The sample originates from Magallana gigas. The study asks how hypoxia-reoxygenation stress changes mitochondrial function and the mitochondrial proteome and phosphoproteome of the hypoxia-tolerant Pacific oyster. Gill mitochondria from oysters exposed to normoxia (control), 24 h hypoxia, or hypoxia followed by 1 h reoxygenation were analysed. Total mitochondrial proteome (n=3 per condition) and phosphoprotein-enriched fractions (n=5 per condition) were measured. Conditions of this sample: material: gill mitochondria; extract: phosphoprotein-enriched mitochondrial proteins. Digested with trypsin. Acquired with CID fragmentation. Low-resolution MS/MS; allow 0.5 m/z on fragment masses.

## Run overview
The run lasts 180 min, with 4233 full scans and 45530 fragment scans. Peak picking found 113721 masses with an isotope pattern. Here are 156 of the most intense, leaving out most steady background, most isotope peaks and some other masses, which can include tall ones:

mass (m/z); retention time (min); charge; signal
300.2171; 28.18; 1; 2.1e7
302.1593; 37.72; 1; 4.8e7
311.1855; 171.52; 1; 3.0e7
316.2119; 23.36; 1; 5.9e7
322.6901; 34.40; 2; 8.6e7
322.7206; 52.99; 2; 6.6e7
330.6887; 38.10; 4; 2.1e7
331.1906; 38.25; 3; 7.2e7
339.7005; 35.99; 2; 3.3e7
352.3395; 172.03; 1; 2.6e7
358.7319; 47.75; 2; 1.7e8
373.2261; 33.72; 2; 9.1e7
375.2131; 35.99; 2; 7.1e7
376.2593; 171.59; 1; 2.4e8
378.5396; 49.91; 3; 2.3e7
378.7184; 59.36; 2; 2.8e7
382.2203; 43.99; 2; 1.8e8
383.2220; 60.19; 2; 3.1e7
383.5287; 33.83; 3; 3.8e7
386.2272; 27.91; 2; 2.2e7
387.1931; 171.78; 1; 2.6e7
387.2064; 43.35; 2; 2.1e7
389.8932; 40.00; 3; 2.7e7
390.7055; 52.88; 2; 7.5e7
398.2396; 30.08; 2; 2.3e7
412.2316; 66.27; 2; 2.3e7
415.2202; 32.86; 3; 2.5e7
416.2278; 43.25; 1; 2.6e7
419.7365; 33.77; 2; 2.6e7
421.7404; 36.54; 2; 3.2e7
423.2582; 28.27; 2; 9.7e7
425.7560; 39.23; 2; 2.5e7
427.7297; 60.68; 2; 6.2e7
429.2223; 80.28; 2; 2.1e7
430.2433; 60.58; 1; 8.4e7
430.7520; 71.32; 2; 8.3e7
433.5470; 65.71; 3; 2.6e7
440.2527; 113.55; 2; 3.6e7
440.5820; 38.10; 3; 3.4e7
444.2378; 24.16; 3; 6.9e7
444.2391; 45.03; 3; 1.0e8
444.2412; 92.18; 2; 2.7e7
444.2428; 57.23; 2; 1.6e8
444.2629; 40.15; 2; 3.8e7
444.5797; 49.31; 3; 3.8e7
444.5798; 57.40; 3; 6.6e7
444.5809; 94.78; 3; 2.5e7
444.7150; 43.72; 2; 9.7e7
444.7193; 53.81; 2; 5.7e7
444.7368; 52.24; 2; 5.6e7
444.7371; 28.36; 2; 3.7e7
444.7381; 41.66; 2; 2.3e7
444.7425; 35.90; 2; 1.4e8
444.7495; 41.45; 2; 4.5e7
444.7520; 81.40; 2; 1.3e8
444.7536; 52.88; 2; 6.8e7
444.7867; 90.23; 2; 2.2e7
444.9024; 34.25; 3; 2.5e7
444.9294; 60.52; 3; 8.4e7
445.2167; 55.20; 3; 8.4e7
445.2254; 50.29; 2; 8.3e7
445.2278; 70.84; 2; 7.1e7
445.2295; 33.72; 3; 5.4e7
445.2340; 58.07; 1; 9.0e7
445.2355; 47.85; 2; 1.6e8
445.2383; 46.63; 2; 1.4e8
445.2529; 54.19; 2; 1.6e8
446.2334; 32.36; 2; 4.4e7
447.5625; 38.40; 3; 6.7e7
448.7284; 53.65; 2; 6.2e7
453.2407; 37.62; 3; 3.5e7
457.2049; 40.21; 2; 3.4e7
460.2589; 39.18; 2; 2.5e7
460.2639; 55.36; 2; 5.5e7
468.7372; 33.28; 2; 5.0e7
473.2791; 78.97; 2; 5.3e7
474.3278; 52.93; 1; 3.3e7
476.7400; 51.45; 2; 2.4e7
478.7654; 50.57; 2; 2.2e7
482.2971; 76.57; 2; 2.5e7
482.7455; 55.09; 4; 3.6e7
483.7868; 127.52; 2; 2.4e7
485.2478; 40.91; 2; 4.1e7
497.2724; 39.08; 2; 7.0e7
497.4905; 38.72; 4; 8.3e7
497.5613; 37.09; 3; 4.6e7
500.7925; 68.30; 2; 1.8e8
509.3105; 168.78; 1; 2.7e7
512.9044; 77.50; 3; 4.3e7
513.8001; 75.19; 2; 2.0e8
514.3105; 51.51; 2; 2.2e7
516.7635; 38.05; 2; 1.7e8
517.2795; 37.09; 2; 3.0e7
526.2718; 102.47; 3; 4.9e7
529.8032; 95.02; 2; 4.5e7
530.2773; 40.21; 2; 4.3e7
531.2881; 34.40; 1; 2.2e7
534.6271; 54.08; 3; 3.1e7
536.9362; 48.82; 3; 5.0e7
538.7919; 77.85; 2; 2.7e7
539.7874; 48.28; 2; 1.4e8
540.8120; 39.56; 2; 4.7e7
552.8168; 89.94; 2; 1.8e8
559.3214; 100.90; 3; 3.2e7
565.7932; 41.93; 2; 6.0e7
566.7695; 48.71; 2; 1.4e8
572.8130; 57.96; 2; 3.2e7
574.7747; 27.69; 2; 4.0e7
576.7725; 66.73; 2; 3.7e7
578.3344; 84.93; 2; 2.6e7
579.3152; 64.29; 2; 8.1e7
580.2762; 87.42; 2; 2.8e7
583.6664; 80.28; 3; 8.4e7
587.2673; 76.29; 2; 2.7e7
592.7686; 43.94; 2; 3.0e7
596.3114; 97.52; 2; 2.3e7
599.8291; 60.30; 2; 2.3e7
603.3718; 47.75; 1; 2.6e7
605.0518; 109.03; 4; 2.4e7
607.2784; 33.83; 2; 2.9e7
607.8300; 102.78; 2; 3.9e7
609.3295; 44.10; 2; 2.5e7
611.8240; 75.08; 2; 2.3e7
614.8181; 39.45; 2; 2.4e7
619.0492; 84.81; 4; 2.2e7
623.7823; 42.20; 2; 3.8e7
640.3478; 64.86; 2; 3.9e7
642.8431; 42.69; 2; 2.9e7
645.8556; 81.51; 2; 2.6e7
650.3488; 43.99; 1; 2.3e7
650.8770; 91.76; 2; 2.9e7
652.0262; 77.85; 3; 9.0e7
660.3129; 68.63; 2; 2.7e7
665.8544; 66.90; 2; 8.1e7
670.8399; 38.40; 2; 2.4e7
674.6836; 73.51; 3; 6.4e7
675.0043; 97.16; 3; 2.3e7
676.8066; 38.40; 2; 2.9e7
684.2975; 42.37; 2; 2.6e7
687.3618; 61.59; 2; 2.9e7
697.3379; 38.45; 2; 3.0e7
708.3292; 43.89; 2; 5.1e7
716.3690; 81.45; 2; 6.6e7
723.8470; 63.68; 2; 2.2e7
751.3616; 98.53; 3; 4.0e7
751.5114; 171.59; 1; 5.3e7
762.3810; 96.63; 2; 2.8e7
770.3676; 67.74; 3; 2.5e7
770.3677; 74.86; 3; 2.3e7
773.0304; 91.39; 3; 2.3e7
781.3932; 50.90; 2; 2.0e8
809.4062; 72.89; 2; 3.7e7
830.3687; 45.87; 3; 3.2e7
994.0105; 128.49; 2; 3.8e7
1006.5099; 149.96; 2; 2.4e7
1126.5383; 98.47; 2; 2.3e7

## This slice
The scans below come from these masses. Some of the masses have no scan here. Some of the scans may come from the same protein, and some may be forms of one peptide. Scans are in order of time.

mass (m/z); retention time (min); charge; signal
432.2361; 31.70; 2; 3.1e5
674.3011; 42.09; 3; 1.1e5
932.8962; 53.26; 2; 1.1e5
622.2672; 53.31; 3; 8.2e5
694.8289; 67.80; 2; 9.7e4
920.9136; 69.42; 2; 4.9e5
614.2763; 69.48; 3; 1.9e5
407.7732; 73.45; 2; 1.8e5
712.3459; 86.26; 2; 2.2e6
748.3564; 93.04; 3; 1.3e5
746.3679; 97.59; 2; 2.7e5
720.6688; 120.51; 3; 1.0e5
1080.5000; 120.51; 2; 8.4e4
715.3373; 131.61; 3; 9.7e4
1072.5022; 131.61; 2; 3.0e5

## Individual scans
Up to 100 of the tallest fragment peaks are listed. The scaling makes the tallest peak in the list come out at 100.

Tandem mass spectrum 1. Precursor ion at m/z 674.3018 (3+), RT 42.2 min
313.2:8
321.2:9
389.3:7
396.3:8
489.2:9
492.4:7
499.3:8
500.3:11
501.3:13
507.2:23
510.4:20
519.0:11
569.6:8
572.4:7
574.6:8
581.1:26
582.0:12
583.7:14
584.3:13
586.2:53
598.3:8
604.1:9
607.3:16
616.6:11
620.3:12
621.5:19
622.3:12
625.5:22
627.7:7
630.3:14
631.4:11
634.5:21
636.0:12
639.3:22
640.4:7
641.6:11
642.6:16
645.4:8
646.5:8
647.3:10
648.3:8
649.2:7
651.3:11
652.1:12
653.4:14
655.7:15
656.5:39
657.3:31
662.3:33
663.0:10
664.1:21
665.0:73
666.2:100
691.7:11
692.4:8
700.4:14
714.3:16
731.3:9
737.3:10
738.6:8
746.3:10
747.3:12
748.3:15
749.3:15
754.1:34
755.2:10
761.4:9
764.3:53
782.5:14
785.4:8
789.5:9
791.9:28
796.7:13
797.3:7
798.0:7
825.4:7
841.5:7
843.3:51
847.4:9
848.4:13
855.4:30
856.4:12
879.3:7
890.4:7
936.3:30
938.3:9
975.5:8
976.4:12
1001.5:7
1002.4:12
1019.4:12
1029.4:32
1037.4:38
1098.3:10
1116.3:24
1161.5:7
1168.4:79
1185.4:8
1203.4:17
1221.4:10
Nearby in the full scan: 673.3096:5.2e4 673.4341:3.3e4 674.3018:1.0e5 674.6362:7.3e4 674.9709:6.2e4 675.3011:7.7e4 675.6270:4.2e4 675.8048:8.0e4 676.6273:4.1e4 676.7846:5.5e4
Annotated peaks: y3 at 389.3, b8^2 at 510.4, b9^2 at 583.7, b10^2 at 634.5, y5 at 639.3, y5 M+1 at 640.4, b11^2 at 691.7, y6-17 at 737.3, y6 at 754.1, y6 M+1 at 755.2, b6 at 761.4, y7 at 855.4, y7 M+1 at 856.4, b7 at 890.4, b8-18 at 1001.5, y8 at 1002.4, b8 at 1019.4
Match: RKMESD[+14.0157]EEFTDSYNQK
ID confidence: 10%
Other contenders: RKME[+14.0157]SDEEFTDSYNQK, 10%; RKMESDE[+14.0157]EFTDSYNQK, 10%; R[+14.0157]KMESDEEFTDSYNQK, 5%
Positional isomers that this scan does not fully resolve.

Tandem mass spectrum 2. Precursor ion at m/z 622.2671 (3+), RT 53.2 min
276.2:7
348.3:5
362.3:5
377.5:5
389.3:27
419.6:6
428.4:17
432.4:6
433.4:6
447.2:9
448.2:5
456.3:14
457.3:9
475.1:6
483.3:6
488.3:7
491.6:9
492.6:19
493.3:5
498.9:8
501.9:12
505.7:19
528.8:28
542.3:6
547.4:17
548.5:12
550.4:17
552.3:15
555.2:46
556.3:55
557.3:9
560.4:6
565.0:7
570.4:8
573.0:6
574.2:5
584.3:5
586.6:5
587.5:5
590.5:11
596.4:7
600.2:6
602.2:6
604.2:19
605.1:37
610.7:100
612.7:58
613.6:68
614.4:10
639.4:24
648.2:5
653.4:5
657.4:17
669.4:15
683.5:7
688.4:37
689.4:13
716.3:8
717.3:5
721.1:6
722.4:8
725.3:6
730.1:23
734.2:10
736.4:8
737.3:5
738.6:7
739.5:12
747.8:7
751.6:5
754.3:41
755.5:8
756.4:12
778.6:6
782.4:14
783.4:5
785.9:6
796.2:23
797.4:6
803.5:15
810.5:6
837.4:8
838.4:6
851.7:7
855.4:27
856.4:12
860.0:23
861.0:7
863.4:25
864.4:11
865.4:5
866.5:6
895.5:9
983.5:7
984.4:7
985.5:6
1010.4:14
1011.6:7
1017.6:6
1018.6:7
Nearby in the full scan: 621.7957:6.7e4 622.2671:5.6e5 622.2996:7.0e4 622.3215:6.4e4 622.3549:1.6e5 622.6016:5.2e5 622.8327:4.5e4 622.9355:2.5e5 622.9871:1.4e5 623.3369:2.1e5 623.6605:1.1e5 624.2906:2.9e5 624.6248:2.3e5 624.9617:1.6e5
Annotated peaks: y3 at 389.3, y7^2 at 428.4, y8^2 at 501.9, b8^2 at 505.7, b9-18^2 at 547.4, y4 at 552.3, b9^2 at 556.3, b10^2 at 613.6, y5 at 639.4, b11^2 at 657.4, y11^2 at 688.4, b6 at 734.2, y6 at 754.3, y6 M+1 at 755.5, y13^2 at 803.5, y7-18 at 837.4, y7 at 855.4, y7 M+1 at 856.4, b14^2 or y14-18^2 at 860.0, b7 at 863.4, b7 M+1 at 864.4, b8 at 1010.4, b8 M+1 at 1011.6
Match: KME[+14.0157]SDEEFTDSYNQK
ID confidence: 45%
Other contenders: KMESD[+14.0157]EEFTDSYNQK, 20%; K[+14.0157]MESDEEFTDSYNQK, 10%; KMESDE[+14.0157]EFTDSYNQK, 10%
Positional isomers that this scan does not fully resolve.

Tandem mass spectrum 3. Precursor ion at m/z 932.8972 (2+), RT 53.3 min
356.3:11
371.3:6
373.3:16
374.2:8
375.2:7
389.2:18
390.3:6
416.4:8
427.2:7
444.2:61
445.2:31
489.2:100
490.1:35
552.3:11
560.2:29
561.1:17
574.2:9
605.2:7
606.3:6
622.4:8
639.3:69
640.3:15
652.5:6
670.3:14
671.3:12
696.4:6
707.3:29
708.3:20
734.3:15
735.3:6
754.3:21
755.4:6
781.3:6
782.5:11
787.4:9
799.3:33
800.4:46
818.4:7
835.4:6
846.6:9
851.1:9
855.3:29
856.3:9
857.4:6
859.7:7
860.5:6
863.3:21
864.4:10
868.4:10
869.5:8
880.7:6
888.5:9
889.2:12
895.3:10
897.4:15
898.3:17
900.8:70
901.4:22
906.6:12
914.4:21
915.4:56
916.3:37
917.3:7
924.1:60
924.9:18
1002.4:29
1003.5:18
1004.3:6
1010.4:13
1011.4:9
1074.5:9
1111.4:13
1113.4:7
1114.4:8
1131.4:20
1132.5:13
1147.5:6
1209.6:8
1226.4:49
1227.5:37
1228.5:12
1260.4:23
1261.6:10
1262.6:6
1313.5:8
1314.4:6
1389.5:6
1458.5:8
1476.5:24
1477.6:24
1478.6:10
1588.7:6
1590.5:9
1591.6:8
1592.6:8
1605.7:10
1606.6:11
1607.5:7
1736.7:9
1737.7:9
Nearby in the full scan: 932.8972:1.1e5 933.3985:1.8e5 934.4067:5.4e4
Annotated peaks: none made
Match: unknown

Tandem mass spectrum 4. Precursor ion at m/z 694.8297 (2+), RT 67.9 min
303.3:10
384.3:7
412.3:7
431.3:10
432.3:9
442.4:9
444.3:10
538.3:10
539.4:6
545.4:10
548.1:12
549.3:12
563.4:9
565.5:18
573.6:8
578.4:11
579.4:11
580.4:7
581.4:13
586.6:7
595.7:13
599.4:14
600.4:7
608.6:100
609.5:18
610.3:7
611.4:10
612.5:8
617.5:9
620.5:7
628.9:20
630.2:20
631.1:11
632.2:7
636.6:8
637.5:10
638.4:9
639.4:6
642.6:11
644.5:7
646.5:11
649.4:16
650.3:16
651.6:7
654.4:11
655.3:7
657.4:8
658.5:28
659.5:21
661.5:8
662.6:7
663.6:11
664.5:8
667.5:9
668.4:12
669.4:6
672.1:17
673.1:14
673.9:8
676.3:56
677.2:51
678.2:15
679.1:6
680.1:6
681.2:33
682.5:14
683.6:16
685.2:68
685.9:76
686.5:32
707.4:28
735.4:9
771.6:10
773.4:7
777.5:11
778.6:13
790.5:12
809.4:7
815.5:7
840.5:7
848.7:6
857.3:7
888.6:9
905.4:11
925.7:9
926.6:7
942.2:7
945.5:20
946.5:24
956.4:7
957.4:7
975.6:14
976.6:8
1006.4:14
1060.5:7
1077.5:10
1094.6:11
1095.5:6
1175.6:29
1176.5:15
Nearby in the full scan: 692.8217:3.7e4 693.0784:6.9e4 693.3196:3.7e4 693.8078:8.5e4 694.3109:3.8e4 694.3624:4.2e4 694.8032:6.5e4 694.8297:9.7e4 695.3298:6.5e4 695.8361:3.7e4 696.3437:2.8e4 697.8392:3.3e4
Annotated peaks: b4 at 444.3, y5 at 549.3, b6 at 654.4, prec-18^2 at 685.9, y7 at 735.4, b8 at 840.5, y9 at 945.5, y10 at 1060.5, y11 at 1175.6, y11 M+1 at 1176.5
Match: NVDDPLSVDEASK
ID confidence: 70%

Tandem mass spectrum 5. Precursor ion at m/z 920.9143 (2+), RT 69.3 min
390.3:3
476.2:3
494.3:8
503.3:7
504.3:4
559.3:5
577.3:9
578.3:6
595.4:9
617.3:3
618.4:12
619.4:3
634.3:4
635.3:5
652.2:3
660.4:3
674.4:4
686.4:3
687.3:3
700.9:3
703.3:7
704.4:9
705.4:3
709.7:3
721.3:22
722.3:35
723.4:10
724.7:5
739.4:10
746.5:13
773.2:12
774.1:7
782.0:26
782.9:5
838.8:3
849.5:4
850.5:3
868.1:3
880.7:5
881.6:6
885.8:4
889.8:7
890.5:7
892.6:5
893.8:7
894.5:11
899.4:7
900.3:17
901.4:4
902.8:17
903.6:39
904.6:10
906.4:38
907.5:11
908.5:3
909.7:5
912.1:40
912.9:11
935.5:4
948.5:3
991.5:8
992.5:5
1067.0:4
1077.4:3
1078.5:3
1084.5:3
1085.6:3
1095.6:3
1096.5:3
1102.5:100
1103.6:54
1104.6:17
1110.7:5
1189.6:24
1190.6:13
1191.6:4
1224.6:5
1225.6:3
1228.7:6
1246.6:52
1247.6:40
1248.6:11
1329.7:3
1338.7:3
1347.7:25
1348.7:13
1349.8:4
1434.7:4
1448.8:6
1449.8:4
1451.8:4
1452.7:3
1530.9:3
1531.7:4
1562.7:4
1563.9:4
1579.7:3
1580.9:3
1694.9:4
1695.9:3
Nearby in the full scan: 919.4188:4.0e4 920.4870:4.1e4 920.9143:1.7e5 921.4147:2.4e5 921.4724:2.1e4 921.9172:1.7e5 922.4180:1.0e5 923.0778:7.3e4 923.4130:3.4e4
Annotated peaks: y3 at 390.3, b4-18 at 476.2, b4 at 494.3, y4 at 503.3, b5-18 at 577.3, b5 at 595.4, y5 at 618.4, y5 M+1 at 619.4, b6-18 at 634.3, b6-17 at 635.3, y12^2 at 674.4, b7-18 at 721.3, b7-17 at 722.3, b7-17 M+1 at 723.4, b7 at 739.4, y6 at 746.5, y14^2 at 782.0, y7 at 906.4, y7 M+1 at 907.5, prec-18^2 at 912.1, b9 at 935.5, b10-18 at 1077.4, b10-17 at 1078.5, y9-18 at 1084.5, b10 at 1095.6, y9 at 1102.5, y9 M+1 at 1103.6, y10 at 1189.6, y10 M+1 at 1190.6, y11-18 at 1228.7, y11 at 1246.6, y11 M+1 at 1247.6, y12-18 at 1329.7, b12 at 1338.7, y12 at 1347.7, y12 M+1 at 1348.7, b13-17 at 1434.7, y13 at 1448.8, y13 M+1 at 1449.8, b13 at 1451.8, b13 M+1 at 1452.7, b14 at 1579.7, b14 M+1 at 1580.9, b15 at 1694.9, b15 M+1 at 1695.9
Match: FMNTTGSPVC[+57.0215]QDLQDK
ID confidence: 99%

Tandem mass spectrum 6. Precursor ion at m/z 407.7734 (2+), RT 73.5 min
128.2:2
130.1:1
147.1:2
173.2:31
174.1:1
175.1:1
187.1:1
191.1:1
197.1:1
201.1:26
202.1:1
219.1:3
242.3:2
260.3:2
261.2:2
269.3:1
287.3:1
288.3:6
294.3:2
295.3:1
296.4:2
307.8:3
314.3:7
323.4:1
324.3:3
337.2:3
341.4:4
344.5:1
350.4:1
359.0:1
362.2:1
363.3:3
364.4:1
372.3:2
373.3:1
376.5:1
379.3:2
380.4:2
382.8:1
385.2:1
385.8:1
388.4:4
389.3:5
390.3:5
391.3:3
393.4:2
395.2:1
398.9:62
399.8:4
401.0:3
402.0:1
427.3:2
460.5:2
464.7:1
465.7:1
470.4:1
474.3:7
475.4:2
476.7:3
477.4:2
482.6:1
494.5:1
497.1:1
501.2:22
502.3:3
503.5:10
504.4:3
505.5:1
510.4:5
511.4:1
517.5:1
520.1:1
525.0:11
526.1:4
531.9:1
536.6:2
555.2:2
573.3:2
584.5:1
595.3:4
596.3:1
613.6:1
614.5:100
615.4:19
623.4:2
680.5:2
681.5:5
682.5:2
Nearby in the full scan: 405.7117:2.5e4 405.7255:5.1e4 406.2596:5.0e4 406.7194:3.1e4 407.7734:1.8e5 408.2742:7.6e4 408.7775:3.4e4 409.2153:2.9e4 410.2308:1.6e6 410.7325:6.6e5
Annotated peaks: y1 at 147.1, a2 at 173.2, b2 at 201.1, y2 at 260.3, b3 at 314.3, y3 at 388.4, prec-18^2 at 398.9, y4 at 501.2, y4 M+1 at 502.3, y5 at 614.5, y5 M+1 at 615.4
Match: SILLQLK
ID confidence: 65%
Other contenders: SLLQILK, 15%
More than one sequence is compatible with the scan.

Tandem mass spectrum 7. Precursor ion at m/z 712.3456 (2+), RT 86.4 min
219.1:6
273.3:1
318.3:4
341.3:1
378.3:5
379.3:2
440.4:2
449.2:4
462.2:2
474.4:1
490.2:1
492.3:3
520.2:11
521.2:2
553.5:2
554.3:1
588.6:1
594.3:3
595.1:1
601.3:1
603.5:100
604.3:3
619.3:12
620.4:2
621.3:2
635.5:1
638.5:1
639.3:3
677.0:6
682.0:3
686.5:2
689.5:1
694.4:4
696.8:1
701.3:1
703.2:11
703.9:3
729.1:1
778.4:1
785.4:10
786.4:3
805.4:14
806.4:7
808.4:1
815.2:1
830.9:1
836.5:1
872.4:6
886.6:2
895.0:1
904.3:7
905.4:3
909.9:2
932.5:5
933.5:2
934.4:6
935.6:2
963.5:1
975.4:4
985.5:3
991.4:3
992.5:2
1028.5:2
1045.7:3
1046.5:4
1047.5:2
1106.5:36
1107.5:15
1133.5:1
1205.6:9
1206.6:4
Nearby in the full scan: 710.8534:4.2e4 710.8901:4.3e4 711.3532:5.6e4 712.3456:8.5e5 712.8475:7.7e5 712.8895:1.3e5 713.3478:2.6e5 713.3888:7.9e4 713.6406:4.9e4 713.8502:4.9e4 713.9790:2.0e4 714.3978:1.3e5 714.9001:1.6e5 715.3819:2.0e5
Annotated peaks: b2 at 219.1, b3 at 318.3, y4 at 378.3, y4 M+1 at 379.3, y5 at 449.2, a5 at 462.2, y6 at 520.2, y6 M+1 at 521.2, y12^2 at 603.5, b6 or y7 at 619.3, y13^2 at 677.0, prec-18^2 at 703.2, y8 at 805.4, y8 M+1 at 806.4, b8 at 904.3, b8 M+1 at 905.4, y9 at 934.4, y9 M+1 at 935.6, b9 at 975.4, y10 at 991.4, y10 M+1 at 992.5, b10 at 1046.5, b10 M+1 at 1047.5, y11 at 1106.5, y11 M+1 at 1107.5, b11 at 1133.5, y12 at 1205.6, y12 M+1 at 1206.6
Match: AFVN[+0.9840]GEWVAASSGK
ID confidence: 95%

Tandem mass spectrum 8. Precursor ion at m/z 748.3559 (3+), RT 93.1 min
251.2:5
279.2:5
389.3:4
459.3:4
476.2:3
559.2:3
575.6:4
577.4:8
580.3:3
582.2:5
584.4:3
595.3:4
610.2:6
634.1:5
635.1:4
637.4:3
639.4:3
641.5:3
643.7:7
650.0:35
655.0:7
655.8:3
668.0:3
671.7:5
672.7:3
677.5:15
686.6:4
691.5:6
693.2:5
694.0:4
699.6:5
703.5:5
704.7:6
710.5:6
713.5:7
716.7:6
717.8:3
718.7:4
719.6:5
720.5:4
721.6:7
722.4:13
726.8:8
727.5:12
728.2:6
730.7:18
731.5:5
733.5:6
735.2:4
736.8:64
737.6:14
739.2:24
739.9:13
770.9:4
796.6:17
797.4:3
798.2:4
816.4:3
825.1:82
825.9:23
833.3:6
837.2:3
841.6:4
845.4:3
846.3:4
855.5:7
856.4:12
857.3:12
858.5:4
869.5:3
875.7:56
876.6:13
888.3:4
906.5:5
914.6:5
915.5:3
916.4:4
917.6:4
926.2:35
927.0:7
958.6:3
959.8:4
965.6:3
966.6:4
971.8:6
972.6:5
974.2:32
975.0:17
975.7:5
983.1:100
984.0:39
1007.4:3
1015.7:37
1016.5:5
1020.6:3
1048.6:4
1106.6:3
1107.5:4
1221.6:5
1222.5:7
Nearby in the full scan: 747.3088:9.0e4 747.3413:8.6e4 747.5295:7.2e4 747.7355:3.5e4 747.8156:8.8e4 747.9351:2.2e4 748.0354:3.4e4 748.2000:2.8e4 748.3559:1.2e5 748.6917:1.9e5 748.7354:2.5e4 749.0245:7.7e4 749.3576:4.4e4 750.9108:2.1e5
Compared with scan 5, the neutral mass is about 402.23 Da heavier. Shared peaks include that scan's b5 and b7. Shifted by that mass, divided by the ion's charge: that scan's y5 to 1020.6 (y8 here), y12^2 to 875.7 (y15^2 here), y14^2 to 983.1 (y17^2 here).
Annotated peaks: b2 at 279.2, b5-18 at 577.4, b5 at 595.3, b7-17 at 722.4, b7 at 739.2, y13^2 at 796.6, y14^2 at 825.1, y15^2 at 875.7, y16^2 at 926.2, y17-18^2 at 974.2, y17^2 at 983.1, y8 at 1020.6
Match: FMNTTGSPVC[+57.0215]QDLQDKVFR
ID confidence: 99%

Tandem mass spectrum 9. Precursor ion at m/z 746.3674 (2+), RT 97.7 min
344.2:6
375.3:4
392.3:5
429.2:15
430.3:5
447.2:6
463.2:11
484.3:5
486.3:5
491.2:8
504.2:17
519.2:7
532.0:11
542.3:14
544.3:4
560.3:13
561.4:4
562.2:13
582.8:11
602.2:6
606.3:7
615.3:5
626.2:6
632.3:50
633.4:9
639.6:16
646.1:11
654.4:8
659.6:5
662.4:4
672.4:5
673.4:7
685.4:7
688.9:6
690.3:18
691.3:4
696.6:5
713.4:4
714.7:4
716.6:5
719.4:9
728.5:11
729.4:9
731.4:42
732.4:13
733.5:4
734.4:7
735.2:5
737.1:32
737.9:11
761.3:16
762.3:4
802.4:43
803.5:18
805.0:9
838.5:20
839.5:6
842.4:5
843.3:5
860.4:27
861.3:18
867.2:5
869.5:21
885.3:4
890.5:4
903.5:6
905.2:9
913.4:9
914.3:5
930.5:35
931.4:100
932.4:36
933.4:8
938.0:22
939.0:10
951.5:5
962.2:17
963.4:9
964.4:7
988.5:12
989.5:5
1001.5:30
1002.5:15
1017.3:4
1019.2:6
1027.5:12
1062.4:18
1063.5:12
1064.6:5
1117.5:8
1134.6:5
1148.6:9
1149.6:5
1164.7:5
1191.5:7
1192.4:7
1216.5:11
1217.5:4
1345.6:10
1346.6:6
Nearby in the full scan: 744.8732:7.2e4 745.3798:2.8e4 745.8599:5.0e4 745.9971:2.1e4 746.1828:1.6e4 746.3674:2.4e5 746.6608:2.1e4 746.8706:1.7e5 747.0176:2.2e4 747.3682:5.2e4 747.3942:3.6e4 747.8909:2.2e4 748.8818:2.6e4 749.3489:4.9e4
Annotated peaks: b3 at 344.2, y3 at 375.3, a4 at 463.2, y4-18 at 486.3, b4 at 491.2, y4 at 504.2, b5-18 at 544.3, b5 at 562.2, y5-17 at 615.3, y5 at 632.3, y5 M+1 at 633.4, b6-18 at 672.4, b6 at 690.3, b6 M+1 at 691.3, y6-18 at 713.4, y6 at 731.4, y6 M+1 at 732.4, prec-18^2 at 737.1, b7 at 761.3, b7 M+1 at 762.3, y7 at 802.4, y7 M+1 at 803.5, b8-18 at 842.4, b8 at 860.4, b8 M+1 at 861.3, y8-17 at 913.4, y8-17 M+1 at 914.3, y8 at 930.5, b9 at 988.5, b9 M+1 at 989.5, y9 at 1001.5, y9 M+1 at 1002.5, b10 at 1117.5, y10 at 1148.6, y10 M+1 at 1149.6, b11 at 1216.5, b11 M+1 at 1217.5, b12 at 1345.6, b12 M+1 at 1346.6
Match: VDEFAQAVQEVEK
ID confidence: 99%

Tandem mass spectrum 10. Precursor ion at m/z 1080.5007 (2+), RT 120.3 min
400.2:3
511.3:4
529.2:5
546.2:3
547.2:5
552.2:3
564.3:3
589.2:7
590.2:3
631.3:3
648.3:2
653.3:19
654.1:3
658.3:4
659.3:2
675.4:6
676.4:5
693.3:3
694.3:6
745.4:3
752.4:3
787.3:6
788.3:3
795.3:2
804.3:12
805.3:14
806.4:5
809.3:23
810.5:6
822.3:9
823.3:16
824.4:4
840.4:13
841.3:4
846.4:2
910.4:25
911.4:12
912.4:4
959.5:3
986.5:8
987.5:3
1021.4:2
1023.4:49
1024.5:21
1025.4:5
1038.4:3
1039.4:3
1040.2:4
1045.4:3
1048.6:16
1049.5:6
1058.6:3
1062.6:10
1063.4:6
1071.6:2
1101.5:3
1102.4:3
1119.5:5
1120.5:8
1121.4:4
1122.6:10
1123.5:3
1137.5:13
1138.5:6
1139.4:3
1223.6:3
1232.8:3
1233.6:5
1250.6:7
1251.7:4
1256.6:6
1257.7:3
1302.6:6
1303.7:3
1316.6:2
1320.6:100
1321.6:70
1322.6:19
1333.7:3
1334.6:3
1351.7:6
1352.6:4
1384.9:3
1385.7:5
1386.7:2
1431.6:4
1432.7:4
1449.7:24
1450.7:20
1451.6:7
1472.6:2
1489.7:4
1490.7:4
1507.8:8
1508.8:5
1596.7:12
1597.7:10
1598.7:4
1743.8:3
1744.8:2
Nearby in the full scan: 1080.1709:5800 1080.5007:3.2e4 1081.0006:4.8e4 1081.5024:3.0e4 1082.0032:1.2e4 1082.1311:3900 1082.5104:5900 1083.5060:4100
Annotated peaks: b5-17 at 400.2, b6-18 at 546.2, b6-17 at 547.2, y4 at 552.2, b6 at 564.3, y5 at 653.3, y5 M+1 at 654.1, b7-18 at 693.3, b7-17 at 694.3, y6 at 752.4, y7 at 809.3, y7 M+1 at 810.5, b8-18 at 822.3, b8-17 at 823.3, b8-17 M+1 at 824.4, b8 at 840.4, b8 M+1 at 841.3, y8 at 910.4, y8 M+1 at 911.4, b10-17 at 1021.4, y9 at 1023.4, y9 M+1 at 1024.5, b10 at 1038.4, b11-18 at 1119.5, b11-17 at 1120.5, b11-17 M+1 at 1121.4, y10 at 1122.6, y10 M+1 at 1123.5, b11 at 1137.5, b11 M+1 at 1138.5, y11 at 1223.6, b12-17 at 1233.6, b12 at 1250.6, b12 M+1 at 1251.7, y12-18 at 1302.6, y12 at 1320.6, y12 M+1 at 1321.6, b13-18 at 1333.7, b13-17 at 1334.6, b13 at 1351.7, b13 M+1 at 1352.6, y13-18 at 1431.6, y13 at 1449.7, y13 M+1 at 1450.7, b15-18 at 1489.7, b15-17 at 1490.7, b15 at 1507.8, b15 M+1 at 1508.8, y14 at 1596.7, y14 M+1 at 1597.7, y15 at 1743.8, y15 M+1 at 1744.8
Match: STGGNFFEPTVLTGVTDDM[+15.9949]R
ID confidence: 99%

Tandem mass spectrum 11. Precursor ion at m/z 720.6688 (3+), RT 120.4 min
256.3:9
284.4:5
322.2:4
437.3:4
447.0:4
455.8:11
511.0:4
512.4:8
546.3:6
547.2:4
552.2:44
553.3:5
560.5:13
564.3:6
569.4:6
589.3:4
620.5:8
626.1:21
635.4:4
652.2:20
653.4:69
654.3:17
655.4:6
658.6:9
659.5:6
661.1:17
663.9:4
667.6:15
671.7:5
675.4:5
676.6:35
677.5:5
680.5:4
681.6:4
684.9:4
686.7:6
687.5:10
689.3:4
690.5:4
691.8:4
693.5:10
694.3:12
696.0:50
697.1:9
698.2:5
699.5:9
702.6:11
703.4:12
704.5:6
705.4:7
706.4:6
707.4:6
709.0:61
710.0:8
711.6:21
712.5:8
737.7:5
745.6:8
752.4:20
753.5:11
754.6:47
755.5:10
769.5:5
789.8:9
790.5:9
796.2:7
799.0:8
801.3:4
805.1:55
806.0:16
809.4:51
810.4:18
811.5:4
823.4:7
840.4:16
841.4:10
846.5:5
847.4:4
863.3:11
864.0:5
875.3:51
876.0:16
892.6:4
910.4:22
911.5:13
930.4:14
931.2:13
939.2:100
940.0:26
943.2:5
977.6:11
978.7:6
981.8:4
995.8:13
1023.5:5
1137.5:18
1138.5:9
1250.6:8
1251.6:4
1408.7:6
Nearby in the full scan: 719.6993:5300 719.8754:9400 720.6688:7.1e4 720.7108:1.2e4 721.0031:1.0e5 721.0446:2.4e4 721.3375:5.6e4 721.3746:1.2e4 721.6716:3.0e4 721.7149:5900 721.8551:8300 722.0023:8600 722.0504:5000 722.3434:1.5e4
The same neutral mass as scan 10, in a different charge state and at about the same time. The peaks in common include that scan's b11, b12, y4, y5, y6, y7, y8 and y9.
Annotated peaks: y2 at 322.2, y3 at 437.3, y8^2 at 455.8, y9^2 at 512.4, b6-18 at 546.3, y4 at 552.2, y4 M+1 at 553.3, b11-18^2 at 560.5, b6 at 564.3, b11^2 at 569.4, b12^2 at 626.1, y5-18 at 635.4, y5 at 653.4, y5 M+1 at 654.3, y12^2 at 661.1, b13-18^2 at 667.6, b13^2 at 676.6, b7-17 at 694.3, b14-18^2 at 696.0, y6 at 752.4, y6 M+1 at 753.5, b15^2 at 754.6, y14^2 at 799.0, b16^2 at 805.1, y7 at 809.4, y7 M+1 at 810.4, b8-17 at 823.4, b8 at 840.4, b8 M+1 at 841.4, y8 at 910.4, y8 M+1 at 911.5, y18-18^2 at 977.6, y9 at 1023.5, b11 at 1137.5, b11 M+1 at 1138.5, b12 at 1250.6, b12 M+1 at 1251.6, b14 at 1408.7
Match: STGGNFFEPTVLTGVTDDM[+15.9949]R
ID confidence: 99%

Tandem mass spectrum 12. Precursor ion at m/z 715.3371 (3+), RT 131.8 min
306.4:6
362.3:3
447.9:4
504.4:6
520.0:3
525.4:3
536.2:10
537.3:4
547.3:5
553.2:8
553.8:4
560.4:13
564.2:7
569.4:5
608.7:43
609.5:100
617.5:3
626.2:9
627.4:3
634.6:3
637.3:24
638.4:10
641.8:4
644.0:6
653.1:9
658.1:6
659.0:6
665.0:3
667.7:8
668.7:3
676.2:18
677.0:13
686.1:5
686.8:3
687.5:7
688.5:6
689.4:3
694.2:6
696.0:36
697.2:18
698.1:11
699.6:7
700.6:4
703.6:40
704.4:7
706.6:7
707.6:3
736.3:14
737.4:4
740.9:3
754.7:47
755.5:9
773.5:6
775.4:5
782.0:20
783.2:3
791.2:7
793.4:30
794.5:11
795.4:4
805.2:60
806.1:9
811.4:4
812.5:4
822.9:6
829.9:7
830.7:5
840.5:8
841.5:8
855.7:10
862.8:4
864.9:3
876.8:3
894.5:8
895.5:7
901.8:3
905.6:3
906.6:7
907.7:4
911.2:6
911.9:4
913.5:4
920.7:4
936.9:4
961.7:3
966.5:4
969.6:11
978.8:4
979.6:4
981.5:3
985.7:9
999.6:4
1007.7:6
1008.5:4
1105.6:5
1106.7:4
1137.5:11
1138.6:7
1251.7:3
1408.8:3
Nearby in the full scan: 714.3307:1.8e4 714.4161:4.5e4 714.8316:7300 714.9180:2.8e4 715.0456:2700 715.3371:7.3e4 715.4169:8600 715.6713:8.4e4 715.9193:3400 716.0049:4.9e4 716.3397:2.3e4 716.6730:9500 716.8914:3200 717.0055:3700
Against scan 11, this peptide measures about 16.00 Da lighter. Shared peaks include that scan's b6, b8, b11, b12^2, b13^2, b14, b15^2 and b16^2. Moved by the same mass: that scan's y4 to 536.2, y5 to 637.3, y6 to 736.3, y7 to 793.4, y8 to 894.5.
Annotated peaks: y4 at 536.2, y4 M+1 at 537.3, b6-17 at 547.3, y10^2 at 553.8, b11-18^2 at 560.4, b6 at 564.2, b12^2 at 626.2, y5 at 637.3, y5 M+1 at 638.4, y12^2 at 653.1, b13^2 at 676.2, b14-18^2 at 696.0, y6 at 736.3, y6 M+1 at 737.4, b15^2 at 754.7, y14-18^2 at 782.0, y7 at 793.4, y7 M+1 at 794.5, b16^2 at 805.2, b8 at 840.5, y8 at 894.5, y18-18^2 at 969.6, b19^2 at 985.7, b11 at 1137.5, b11 M+1 at 1138.6, b14 at 1408.8
Match: STGGNFFEPTVLTGVTDDMR
ID confidence: 99%

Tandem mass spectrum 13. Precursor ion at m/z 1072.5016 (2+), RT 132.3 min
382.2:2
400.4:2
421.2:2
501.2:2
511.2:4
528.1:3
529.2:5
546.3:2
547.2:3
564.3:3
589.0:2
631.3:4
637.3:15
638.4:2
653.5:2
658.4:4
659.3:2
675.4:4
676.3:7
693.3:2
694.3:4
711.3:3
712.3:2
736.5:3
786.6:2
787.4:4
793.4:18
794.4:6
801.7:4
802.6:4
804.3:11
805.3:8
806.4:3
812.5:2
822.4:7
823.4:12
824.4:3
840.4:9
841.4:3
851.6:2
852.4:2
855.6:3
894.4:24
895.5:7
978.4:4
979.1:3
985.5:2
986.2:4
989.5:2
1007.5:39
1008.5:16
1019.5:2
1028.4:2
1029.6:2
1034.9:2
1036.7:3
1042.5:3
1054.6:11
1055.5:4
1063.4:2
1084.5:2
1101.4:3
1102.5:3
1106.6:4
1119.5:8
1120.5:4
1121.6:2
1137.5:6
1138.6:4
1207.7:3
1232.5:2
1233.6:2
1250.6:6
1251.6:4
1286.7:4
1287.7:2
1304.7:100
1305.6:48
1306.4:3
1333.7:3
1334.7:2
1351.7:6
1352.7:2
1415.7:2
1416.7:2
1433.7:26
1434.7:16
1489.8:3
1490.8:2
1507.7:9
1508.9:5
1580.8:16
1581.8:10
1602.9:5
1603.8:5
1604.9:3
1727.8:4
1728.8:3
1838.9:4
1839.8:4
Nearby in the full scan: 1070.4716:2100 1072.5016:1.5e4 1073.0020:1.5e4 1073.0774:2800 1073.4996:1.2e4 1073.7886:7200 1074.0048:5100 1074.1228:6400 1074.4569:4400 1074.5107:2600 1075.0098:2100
Same neutral mass as scan 12, in a different charge state. Recurring here: scan 12's b6, b8, b11, y5, y7 and y8.
Annotated peaks: y3 at 421.2, b6-18 at 546.3, b6-17 at 547.2, b6 at 564.3, y5 at 637.3, y5 M+1 at 638.4, b7-18 at 693.3, b7-17 at 694.3, b7 at 711.3, b7 M+1 at 712.3, y7 at 793.4, y7 M+1 at 794.4, b8-18 at 822.4, b8-17 at 823.4, b8-17 M+1 at 824.4, b8 at 840.4, b8 M+1 at 841.4, y8 at 894.4, y8 M+1 at 895.5, y9-18 at 989.5, y9 at 1007.5, y9 M+1 at 1008.5, y10 at 1106.6, b11-18 at 1119.5, b11 at 1137.5, b11 M+1 at 1138.6, y11 at 1207.7, b12-18 at 1232.5, b12-17 at 1233.6, b12 at 1250.6, b12 M+1 at 1251.6, y12-18 at 1286.7, y12 at 1304.7, y12 M+1 at 1305.6, b13-18 at 1333.7, b13 at 1351.7, b13 M+1 at 1352.7, y13-18 at 1415.7, y13 at 1433.7, y13 M+1 at 1434.7, b15-18 at 1489.8, b15 at 1507.7, b15 M+1 at 1508.9, y14 at 1580.8, y14 M+1 at 1581.8, y15 at 1727.8, y15 M+1 at 1728.8, b18 at 1838.9, b18 M+1 at 1839.8
Match: STGGNFFEPTVLTGVTDDMR
ID confidence: 99%

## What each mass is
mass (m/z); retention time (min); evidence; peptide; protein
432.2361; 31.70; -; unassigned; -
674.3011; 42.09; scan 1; RKMESD[+14.0157]EEFTDSYNQK (only a guess); Coiled-coil-helix-coiled-coil-helix domain-containing protein 3, mitochondrial (A0A8W8MPJ6), if the peptide is right
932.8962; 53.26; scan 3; unassigned; -
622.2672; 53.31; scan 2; KME[+14.0157]SDEEFTDSYNQK (site uncertain); Coiled-coil-helix-coiled-coil-helix domain-containing protein 3, mitochondrial (A0A8W8MPJ6)
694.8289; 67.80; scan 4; NVDDPLSVDEASK (uncertain); RNA helicase (A0A8W8IZK0), if the peptide is right
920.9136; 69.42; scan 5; FMNTTGSPVC[+57.0215]QDLQDK; Coiled-coil-helix-coiled-coil-helix domain-containing protein 3, mitochondrial (A0A8W8MPJ6)
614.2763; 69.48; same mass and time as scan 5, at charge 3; FMNTTGSPVC[+57.0215]QDLQDK; Coiled-coil-helix-coiled-coil-helix domain-containing protein 3, mitochondrial (A0A8W8MPJ6)
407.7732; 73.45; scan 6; SILLQLK (uncertain); -
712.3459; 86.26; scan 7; AFVN[+0.9840]GEWVAASSGK; Succinate-semialdehyde dehydrogenase, mitochondrial (K1PV02)
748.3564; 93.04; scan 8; FMNTTGSPVC[+57.0215]QDLQDKVFR; Coiled-coil-helix-coiled-coil-helix domain-containing protein 3, mitochondrial (A0A8W8MPJ6)
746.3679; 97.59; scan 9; VDEFAQAVQEVEK; Coiled-coil-helix-coiled-coil-helix domain-containing protein 3, mitochondrial (A0A8W8MPJ6)
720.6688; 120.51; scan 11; STGGNFFEPTVLTGVTDDM[+15.9949]R; a variant or close relative of Succinate-semialdehyde dehydrogenase, mitochondrial (K1PV02)
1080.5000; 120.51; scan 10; STGGNFFEPTVLTGVTDDM[+15.9949]R; a variant or close relative of Succinate-semialdehyde dehydrogenase, mitochondrial (K1PV02)
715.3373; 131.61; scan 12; STGGNFFEPTVLTGVTDDMR; a variant or close relative of Succinate-semialdehyde dehydrogenase, mitochondrial (K1PV02)
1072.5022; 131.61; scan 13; STGGNFFEPTVLTGVTDDMR; a variant or close relative of Succinate-semialdehyde dehydrogenase, mitochondrial (K1PV02)

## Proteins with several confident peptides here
- Scans 2, 5, 8 and 9: 4 peptides of Coiled-coil-helix-coiled-coil-helix domain-containing protein 3, mitochondrial (A0A8W8MPJ6, Magallana gigas). These scans cover residues 44-58, 74-86 and 88-106 of its 141 residues. Scan 1 may belong here too.
- Scans 7, 10, 11, 12 and 13: 2 peptides of Succinate-semialdehyde dehydrogenase, mitochondrial (CGI_10008392, K1PV02, Magallana gigas) or of its close relatives.